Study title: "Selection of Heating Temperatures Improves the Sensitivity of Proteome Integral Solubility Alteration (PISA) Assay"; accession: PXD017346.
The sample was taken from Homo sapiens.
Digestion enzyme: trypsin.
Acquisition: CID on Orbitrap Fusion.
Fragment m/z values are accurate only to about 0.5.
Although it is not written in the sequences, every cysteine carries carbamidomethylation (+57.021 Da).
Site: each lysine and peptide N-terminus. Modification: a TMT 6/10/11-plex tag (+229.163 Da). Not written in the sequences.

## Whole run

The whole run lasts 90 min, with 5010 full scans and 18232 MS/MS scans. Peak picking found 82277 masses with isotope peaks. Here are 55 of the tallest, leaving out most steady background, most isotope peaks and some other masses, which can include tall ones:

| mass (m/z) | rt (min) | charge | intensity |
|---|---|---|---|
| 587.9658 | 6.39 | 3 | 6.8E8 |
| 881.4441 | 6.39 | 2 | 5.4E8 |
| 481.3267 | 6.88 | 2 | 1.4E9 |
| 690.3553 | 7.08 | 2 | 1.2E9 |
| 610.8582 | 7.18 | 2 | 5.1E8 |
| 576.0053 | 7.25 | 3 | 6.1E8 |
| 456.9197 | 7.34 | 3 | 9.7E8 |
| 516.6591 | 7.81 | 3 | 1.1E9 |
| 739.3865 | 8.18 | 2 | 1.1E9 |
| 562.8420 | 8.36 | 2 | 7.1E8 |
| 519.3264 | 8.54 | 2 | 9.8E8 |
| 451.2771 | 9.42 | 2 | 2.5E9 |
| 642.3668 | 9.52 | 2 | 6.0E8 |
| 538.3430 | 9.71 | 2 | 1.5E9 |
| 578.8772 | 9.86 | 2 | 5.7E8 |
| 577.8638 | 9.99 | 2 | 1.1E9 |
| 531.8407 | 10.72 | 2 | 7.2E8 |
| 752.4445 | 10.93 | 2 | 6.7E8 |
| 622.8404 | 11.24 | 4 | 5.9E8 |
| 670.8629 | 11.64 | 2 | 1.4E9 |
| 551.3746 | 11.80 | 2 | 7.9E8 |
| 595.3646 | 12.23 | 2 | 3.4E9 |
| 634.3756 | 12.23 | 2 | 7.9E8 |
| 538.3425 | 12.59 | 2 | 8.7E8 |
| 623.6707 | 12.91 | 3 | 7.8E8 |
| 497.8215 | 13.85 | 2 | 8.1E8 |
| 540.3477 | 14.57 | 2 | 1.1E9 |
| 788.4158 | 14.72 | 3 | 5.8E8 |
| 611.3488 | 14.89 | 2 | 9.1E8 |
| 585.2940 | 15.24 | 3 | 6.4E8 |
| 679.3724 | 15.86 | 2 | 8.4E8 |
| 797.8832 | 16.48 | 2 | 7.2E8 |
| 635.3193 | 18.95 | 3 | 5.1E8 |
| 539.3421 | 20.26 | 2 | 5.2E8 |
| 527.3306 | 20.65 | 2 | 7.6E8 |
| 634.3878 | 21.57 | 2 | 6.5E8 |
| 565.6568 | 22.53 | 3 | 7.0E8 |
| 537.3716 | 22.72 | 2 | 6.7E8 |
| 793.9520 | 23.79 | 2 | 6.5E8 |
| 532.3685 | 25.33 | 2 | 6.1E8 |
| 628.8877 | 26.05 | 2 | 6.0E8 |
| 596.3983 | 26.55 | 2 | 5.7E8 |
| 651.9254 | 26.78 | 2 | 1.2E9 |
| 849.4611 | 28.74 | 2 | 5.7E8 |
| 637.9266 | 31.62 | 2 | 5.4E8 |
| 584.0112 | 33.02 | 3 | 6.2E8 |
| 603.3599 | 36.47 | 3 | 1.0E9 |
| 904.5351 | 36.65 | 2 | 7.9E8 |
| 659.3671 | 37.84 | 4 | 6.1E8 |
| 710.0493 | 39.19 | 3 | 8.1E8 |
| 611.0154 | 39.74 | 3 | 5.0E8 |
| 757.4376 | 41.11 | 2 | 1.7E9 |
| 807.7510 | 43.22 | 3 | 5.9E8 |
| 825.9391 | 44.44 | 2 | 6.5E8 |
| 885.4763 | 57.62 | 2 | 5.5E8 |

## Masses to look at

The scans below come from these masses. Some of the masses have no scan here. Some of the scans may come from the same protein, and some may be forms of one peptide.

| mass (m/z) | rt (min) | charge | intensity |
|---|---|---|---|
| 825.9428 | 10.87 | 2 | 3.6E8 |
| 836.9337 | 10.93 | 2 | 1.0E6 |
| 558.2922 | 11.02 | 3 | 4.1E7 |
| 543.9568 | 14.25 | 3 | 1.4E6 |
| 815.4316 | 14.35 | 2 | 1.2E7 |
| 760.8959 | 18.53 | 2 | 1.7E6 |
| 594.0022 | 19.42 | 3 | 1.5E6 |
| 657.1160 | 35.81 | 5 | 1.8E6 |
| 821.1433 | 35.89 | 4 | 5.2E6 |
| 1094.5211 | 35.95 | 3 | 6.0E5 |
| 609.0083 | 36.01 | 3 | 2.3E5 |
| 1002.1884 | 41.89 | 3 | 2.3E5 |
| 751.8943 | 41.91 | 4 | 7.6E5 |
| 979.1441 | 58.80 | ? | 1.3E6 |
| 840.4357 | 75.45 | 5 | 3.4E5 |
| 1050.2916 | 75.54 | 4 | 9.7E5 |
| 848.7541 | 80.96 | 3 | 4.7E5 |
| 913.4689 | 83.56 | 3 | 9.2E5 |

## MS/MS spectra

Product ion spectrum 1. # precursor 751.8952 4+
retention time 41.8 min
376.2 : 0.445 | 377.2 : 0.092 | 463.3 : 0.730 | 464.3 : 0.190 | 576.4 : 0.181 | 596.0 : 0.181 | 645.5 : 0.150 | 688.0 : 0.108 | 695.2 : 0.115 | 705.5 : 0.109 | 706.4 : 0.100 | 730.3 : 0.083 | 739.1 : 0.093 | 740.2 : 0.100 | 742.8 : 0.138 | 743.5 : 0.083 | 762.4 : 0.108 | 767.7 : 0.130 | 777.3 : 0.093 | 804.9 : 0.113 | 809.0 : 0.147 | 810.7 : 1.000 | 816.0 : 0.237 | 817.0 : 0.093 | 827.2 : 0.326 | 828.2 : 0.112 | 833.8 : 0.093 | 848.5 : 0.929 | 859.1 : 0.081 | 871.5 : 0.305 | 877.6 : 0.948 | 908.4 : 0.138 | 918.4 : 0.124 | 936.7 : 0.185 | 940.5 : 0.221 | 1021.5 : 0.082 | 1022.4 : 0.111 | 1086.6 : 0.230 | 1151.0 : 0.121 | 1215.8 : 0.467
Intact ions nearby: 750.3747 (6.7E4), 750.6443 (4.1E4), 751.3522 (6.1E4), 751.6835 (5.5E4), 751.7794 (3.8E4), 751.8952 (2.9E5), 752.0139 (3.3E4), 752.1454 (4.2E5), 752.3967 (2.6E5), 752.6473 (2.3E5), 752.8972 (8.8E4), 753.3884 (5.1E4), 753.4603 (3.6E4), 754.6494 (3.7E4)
Fragment ions: 376.2 (y_1); 463.3 (y_2); 576.4 (y_3); 705.5 (y_4); 688.0 (y_9++); 809.0 (y_11++); 908.4 (y_13++); 936.7 (y_14++); 918.4 (b_6); 596.0 (b_9++); 645.5 (b_10++); 816.0 (b_13++); 1021.5 (b_16++); 377.2 (y_1 M+1)
First choice: YAELLVSQGVVNQPEYEEEISK + a sodium ion in place of a proton (+21.982 Da) (site open) (90%)

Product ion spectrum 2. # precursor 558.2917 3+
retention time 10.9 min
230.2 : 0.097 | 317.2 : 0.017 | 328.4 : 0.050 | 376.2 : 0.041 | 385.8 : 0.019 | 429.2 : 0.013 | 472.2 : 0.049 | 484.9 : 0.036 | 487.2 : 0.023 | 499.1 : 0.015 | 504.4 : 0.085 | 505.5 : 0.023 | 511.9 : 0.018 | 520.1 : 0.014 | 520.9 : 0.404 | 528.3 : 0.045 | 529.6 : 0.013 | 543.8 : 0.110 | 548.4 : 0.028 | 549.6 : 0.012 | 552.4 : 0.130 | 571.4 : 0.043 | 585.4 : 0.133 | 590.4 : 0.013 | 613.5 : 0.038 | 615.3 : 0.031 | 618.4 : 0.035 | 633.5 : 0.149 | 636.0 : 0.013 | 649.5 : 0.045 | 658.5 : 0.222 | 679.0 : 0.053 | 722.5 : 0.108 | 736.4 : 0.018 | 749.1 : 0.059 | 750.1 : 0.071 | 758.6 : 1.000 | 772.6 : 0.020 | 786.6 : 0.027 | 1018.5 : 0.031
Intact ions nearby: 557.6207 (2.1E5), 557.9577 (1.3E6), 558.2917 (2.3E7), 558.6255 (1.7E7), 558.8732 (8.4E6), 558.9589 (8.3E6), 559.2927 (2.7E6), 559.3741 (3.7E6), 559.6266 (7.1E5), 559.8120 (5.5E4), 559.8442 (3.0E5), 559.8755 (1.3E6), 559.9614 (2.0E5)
Fragment ions: 376.2 (y_1); 504.4 (y_2); 633.5 (y_3); 528.3 (y_7++); 613.5 (y_9++); 679.0 (y_10++); 618.4 (b_4); 520.9 (b_8++); 649.5 (b_10++); 615.3 (y_3-H2O); 552.4 (prec-H2O+++)
First choice: SMGLPTSDEQK with a sodium ion in place of a proton (+21.982 Da); the site is not settled (90%)

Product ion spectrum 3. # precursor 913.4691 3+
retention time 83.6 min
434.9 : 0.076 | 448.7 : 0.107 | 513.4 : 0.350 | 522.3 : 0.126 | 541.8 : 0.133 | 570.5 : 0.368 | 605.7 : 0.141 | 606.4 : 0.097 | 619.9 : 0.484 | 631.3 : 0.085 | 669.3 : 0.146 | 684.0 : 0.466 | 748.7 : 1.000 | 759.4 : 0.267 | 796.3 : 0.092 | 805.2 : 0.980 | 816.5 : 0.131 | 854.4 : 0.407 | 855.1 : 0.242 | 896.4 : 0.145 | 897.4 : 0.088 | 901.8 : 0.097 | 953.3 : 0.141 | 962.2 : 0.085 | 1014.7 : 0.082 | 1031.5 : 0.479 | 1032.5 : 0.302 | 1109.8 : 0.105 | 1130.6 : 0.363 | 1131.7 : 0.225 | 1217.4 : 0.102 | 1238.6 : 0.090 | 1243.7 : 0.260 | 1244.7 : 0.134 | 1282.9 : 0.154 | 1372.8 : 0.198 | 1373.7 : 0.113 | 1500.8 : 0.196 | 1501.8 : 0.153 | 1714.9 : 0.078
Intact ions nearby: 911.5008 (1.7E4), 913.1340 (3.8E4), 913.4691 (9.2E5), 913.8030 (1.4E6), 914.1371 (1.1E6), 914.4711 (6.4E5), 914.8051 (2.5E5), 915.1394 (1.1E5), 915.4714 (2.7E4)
Fragment ions: 522.3 (y_4); 669.3 (y_5); 816.5 (y_6); 1031.5 (y_8); 1130.6 (y_9); 1243.7 (y_10); 1372.8 (y_11); 1500.8 (y_12); 631.3 (b_4); 759.4 (b_5); 896.4 (b_6); 448.7 (b_6++); 513.4 (b_7++); 541.8 (b_8++); 570.5 (b_9++); 1238.6 (b_10); 619.9 (b_10++); 684.0 (b_11++); 748.7 (b_12++); 805.2 (b_13++); 854.4 (b_14++); 962.2 (b_16++); 1282.9 (b_21++); 1217.4 (b_20-H2O++); 897.4 (b_6 M+1); 1032.5 (y_8 M+1); 1131.7 (y_9 M+1); 1244.7 (y_10 M+1); 1373.7 (y_11 M+1); 1501.8 (y_12 M+1)
First choice: AMAQQHEGGVQELVNTFFSFLR (99%)

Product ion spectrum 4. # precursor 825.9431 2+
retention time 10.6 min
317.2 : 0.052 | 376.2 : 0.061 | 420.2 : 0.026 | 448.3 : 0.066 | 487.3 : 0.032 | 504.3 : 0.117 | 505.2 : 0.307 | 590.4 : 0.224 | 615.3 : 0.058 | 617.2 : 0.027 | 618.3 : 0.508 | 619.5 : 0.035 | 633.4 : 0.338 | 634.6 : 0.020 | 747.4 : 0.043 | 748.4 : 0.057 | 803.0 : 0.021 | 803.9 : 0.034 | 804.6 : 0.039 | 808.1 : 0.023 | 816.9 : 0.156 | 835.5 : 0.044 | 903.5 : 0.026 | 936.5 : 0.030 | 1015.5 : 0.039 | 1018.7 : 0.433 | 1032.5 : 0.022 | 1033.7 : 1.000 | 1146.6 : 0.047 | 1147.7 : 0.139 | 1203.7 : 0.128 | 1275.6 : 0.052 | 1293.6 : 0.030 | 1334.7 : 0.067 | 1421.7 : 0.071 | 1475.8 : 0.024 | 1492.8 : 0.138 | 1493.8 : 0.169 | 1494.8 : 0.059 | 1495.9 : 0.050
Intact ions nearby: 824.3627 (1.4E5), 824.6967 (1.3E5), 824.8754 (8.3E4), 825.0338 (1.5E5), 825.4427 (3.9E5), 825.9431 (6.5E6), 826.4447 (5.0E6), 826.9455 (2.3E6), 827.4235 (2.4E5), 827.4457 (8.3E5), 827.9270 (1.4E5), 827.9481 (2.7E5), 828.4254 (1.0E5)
Compared with scan 2, this peptide measures about 21.98 Da lighter. Recurring here: that scan's b_4, y_1, y_2 and y_3.
Fragment ions: 376.2 (y_1); 504.3 (y_2); 633.4 (y_3); 748.4 (y_4); 835.5 (y_5); 936.5 (y_6); 1033.7 (y_7); 1146.6 (y_8); 1203.7 (y_9); 1334.7 (y_10); 317.2 (b_1); 448.3 (b_2); 505.2 (b_3); 618.3 (b_4); 903.5 (b_7); 1018.7 (b_8); 1147.7 (b_9); 1275.6 (b_10); 615.3 (y_3-H2O); 1015.5 (y_7-H2O); 487.3 (b_3-H2O); 420.2 (a_2); 590.4 (a_4); 816.9 (prec-H2O++); 619.5 (b_4 M+1)
First choice: SMGLPTSDEQK (99%)

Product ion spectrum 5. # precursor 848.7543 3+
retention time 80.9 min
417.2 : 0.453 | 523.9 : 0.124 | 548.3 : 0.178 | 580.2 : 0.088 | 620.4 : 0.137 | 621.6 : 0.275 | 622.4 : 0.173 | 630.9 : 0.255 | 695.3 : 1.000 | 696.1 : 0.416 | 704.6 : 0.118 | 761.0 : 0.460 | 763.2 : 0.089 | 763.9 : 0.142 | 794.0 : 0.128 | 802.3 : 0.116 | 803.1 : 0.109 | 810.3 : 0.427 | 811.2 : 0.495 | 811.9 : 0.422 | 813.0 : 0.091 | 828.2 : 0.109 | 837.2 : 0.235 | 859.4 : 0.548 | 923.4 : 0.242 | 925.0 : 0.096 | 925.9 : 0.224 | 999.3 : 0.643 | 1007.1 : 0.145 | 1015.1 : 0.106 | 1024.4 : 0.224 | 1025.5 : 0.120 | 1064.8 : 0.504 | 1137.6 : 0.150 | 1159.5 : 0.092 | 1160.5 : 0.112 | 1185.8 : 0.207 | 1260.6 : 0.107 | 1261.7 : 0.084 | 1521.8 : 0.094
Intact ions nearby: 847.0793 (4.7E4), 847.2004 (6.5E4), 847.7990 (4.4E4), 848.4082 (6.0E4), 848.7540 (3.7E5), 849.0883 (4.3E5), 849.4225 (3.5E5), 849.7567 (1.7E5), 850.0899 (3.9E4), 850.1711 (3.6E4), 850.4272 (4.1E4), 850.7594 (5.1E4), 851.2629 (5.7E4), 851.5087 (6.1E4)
Fragment ions: 417.2 (y_3); 548.3 (y_4); 695.3 (y_5); 810.3 (y_6); 923.4 (y_7); 1024.4 (y_8); 1137.6 (y_9); 523.9 (b_7++); 1159.5 (b_8); 1260.6 (b_9); 630.9 (b_9++); 704.6 (b_10++); 761.0 (b_11++); 811.2 (b_12++); 925.9 (b_14++); 999.3 (b_15++); 1064.8 (b_16++); 1185.8 (b_18++); 802.3 (b_12-H2O++); 1025.5 (y_8 M+1); 1261.7 (b_9 M+1)
First choice: ECPFPDALTFITLDFMNQR (99%)

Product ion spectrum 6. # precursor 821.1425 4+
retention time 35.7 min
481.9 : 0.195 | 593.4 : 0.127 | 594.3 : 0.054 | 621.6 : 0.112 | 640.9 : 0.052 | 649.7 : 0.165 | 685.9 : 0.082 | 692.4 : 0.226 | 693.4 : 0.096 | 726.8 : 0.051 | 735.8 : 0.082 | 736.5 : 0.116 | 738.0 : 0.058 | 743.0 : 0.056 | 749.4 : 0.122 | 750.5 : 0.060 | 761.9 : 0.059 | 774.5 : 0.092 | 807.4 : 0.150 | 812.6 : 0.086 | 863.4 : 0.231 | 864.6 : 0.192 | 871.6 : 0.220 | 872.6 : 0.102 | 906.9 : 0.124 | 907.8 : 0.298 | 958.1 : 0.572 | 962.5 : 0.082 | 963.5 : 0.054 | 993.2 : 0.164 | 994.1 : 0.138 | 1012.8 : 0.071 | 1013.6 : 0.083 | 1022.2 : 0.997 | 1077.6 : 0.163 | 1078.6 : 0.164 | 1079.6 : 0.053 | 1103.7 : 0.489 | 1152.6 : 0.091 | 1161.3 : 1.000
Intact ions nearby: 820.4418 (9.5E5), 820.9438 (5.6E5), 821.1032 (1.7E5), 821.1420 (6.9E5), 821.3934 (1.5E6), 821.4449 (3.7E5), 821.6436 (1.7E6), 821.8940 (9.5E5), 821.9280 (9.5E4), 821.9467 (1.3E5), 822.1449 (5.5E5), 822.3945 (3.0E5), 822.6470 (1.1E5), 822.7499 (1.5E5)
Fragment ions: 692.4 (y_6); 749.4 (y_7); 685.9 (y_12++); 871.6 (y_15++); 906.9 (y_16++); 993.2 (y_18++); 593.4 (b_3); 863.4 (b_6); 962.5 (b_7); 481.9 (b_7++); 1077.6 (b_8); 594.3 (b_3 M+1); 693.4 (y_6 M+1); 750.5 (y_7 M+1); 963.5 (b_7 M+1)
First choice: SIYVGNVDYGATAEELEAHFHGCGSVNR (90%)

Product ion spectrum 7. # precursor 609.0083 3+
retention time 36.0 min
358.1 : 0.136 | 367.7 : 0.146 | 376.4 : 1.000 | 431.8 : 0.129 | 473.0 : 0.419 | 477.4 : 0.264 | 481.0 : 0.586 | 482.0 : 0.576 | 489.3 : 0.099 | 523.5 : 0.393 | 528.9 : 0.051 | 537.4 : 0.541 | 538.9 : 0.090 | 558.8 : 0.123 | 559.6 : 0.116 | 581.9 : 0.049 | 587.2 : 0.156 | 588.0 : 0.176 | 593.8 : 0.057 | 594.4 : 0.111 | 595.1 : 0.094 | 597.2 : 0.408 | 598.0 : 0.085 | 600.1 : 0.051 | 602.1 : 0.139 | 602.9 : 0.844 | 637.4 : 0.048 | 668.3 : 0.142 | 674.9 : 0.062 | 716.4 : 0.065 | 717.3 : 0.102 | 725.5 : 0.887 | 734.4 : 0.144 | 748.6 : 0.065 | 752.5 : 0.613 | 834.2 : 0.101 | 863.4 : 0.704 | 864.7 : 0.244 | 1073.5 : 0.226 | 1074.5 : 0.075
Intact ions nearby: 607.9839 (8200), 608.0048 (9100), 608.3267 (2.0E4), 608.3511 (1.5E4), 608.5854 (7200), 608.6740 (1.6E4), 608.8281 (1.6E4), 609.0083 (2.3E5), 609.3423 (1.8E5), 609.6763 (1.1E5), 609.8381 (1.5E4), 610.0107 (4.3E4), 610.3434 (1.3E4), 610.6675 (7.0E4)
Fragment ions: 376.4 (y_1); 477.4 (y_2); 752.5 (y_4); 538.9 (y_7++); 863.4 (b_5); 481.0 (b_6++); 1073.5 (b_7); 537.4 (b_7++); 674.9 (b_9++); 725.5 (b_10++); 734.4 (y_4-H2O); 716.4 (b_10-H2O++); 602.1 (b_8-H2O++ or b_3); 1074.5 (b_7 M+1)
First choice: VWSFNPIM[Oxidation]QTK (99%)

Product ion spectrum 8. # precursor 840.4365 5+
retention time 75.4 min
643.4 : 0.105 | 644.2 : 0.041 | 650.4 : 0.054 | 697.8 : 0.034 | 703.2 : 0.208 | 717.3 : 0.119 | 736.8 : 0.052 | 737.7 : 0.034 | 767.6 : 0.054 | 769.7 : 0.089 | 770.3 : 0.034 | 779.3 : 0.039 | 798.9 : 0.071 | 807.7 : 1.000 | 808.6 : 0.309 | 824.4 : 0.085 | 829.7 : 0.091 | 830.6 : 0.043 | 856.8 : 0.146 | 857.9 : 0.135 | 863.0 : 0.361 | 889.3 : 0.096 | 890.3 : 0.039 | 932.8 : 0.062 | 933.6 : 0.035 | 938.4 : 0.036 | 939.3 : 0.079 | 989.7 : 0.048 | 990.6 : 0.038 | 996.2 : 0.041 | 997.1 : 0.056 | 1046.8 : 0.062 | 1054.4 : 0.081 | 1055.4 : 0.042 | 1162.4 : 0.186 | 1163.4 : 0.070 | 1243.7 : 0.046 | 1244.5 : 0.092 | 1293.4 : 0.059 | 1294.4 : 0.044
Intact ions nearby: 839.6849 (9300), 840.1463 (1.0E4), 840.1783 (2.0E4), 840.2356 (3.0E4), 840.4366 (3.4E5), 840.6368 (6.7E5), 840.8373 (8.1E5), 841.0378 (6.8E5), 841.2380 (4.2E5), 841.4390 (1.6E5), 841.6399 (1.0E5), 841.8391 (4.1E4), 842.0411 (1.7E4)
Fragment ions: 650.4 (y_3); 779.3 (y_4); 807.7 (y_12++); 996.2 (y_15++); 1046.8 (y_16++); 643.4 (b_9++); 717.3 (b_10++); 767.6 (b_11++); 824.4 (b_12++); 889.3 (b_13++); 989.7 (b_15++); 1054.4 (b_16++); 1162.4 (b_18++); 1243.7 (b_19++); 1293.4 (b_20++)
First choice: ISPVIYHFVFTNESNETDYVPLPIIDSVECNK (90%)

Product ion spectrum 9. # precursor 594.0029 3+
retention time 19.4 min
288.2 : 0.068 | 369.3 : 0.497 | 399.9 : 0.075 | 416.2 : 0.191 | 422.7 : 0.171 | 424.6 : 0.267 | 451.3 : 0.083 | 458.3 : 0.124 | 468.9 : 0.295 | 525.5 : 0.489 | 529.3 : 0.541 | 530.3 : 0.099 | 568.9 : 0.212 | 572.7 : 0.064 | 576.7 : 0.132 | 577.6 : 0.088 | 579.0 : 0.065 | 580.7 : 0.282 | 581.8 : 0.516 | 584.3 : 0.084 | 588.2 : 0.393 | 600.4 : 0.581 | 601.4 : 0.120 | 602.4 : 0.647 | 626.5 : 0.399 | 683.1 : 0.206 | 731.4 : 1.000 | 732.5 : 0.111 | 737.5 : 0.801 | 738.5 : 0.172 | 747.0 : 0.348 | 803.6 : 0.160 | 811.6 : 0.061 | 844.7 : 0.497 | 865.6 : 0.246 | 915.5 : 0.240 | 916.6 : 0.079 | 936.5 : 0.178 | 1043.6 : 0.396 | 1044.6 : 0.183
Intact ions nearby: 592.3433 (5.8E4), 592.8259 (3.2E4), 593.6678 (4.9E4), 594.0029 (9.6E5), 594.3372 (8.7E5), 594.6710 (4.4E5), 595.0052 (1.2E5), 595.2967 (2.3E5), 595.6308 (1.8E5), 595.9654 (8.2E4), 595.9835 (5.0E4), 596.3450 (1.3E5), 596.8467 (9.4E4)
Fragment ions: 288.2 (y_2); 416.2 (y_3); 529.3 (y_4); 600.4 (y_5); 737.5 (y_6); 369.3 (y_6++); 865.6 (y_7); 936.5 (y_8); 468.9 (y_8++); 525.5 (y_9++); 602.4 (b_4); 731.4 (b_5); 422.7 (b_6++); 915.5 (b_7); 458.3 (b_7++); 1043.6 (b_8); 626.5 (b_10++); 683.1 (b_11++); 747.0 (b_12++); 803.6 (b_13++); 584.3 (b_4-H2O); 581.8 (b_9-H2O++); 588.2 (prec-H2O+++); 530.3 (y_4 M+1); 601.4 (y_5 M+1); 732.5 (b_5 M+1); 738.5 (y_6 M+1); 916.6 (b_7 M+1); 1044.6 (b_8 M+1)
First choice: VASDEIAQHALQLR (99%)

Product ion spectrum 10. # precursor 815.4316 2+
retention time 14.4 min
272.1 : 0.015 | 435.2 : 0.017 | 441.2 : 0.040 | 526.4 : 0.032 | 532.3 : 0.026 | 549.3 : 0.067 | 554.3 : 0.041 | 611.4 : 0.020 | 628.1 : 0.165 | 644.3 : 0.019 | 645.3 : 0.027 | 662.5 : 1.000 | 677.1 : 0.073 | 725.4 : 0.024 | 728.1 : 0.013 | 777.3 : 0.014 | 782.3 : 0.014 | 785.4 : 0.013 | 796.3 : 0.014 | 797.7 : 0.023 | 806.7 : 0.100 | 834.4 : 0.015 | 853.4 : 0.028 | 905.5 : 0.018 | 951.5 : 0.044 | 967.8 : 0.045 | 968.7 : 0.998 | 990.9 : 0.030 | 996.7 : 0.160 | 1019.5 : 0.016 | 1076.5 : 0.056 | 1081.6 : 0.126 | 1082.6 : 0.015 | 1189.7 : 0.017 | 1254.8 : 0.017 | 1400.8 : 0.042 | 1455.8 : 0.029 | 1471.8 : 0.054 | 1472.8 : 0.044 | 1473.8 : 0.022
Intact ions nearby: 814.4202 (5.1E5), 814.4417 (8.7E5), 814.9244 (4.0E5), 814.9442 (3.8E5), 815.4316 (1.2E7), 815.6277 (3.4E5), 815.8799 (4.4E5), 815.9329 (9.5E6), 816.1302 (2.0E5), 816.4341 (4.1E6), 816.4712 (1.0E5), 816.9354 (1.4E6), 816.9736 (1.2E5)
Fragment ions: 549.3 (y_4); 662.5 (y_5); 1076.5 (y_10); 441.2 (b_2); 554.3 (b_3); 611.4 (b_4); 725.4 (b_5); 853.4 (b_7); 968.7 (b_8); 1081.6 (b_9); 1455.8 (b_12); 435.2 (y_3-NH3); 532.3 (y_4-NH3); 645.3 (y_5-NH3); 951.5 (b_8-NH3); 526.4 (a_3); 806.7 (prec-H2O++); 1082.6 (b_9 M+1)
First choice: PNLGNGADLPNYR (99%)

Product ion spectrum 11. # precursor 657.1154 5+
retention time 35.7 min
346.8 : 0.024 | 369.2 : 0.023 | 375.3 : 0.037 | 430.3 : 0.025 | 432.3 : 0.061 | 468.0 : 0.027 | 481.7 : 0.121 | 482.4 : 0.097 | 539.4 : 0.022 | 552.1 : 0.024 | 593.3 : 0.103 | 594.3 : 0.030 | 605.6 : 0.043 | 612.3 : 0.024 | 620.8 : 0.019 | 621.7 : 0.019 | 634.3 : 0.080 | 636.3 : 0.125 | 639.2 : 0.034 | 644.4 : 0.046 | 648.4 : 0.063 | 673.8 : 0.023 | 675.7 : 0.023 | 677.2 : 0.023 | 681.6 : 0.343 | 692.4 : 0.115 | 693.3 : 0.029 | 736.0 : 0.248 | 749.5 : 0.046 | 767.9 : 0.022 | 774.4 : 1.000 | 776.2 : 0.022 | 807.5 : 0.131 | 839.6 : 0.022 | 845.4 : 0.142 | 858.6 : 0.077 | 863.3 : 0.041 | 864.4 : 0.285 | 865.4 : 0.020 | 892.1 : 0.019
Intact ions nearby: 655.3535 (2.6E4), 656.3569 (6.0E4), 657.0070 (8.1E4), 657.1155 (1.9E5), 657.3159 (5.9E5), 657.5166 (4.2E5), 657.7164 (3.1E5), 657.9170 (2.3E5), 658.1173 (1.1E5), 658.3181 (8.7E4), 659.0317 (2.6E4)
Fragment ions: 681.6 (y_19+++); 774.4 (y_21+++); 430.3 (b_2); 593.3 (b_3); 481.7 (b_7++); 692.4 (y_6 or b_4); 864.4 (b_22+++ or y_24+++); 594.3 (b_3 M+1)
First choice: SIYVGNVDYGATAEELEAHFHGCGSVNR (90%)

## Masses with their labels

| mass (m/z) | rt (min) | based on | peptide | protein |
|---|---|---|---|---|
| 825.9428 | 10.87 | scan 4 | SMGLPTSDEQK | NUDC |
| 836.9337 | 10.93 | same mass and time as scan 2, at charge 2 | SMGLPTSDEQK + a sodium ion in place of a proton (+21.982 Da) (site open) | NUDC |
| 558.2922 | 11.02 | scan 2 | SMGLPTSDEQK and a sodium ion in place of a proton (+21.982 Da), position not fixed by the fragments | NUDC |
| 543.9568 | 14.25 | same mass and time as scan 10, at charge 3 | PNLGNGADLPNYR | NUDC |
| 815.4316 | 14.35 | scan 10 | PNLGNGADLPNYR | NUDC |
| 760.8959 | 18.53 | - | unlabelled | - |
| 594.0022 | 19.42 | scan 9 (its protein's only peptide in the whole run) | VASDEIAQHALQLR | CLPB (or a close relative) (rests on one peptide) |
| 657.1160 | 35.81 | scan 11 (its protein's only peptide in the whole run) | SIYVGNVDYGATAEELEAHFHGCGSVNR | PABPN1 (or a close relative) (rests on one peptide) |
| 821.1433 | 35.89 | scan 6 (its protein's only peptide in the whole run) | SIYVGNVDYGATAEELEAHFHGCGSVNR | PABPN1 (or a close relative) (rests on one peptide) |
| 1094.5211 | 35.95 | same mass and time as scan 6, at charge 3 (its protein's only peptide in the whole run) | SIYVGNVDYGATAEELEAHFHGCGSVNR | PABPN1 (or a close relative) (rests on one peptide) |
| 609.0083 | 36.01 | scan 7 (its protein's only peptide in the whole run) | VWSFNPIM[Oxidation]QTK | WDR91 (rests on one peptide) |
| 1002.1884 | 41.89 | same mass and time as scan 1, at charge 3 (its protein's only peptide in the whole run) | YAELLVSQGVVNQPEYEEEISK and a sodium ion in place of a proton (+21.982 Da), position not fixed by the fragments | OGDH (rests on one peptide) |
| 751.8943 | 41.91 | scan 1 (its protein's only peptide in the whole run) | YAELLVSQGVVNQPEYEEEISK with a sodium ion in place of a proton (+21.982 Da); the site is not settled | OGDH (rests on one peptide) |
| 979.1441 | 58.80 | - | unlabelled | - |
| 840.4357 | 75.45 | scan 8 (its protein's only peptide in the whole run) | ISPVIYHFVFTNESNETDYVPLPIIDSVECNK | ZFTRAF1 (rests on one peptide) |
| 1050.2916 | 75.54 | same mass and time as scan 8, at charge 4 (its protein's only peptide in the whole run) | ISPVIYHFVFTNESNETDYVPLPIIDSVECNK | ZFTRAF1 (rests on one peptide) |
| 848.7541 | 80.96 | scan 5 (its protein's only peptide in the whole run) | ECPFPDALTFITLDFMNQR | BCDIN3D (rests on one peptide) |
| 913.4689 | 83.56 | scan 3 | AMAQQHEGGVQELVNTFFSFLR | NUDC |

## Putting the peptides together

- Scans 2, 3, 4 and 10: 3 peptides of Nuclear migration protein nudC (NUDC, Q9Y266). These scans cover residues 16-37, 161-173 and 298-308 of its 331 residues.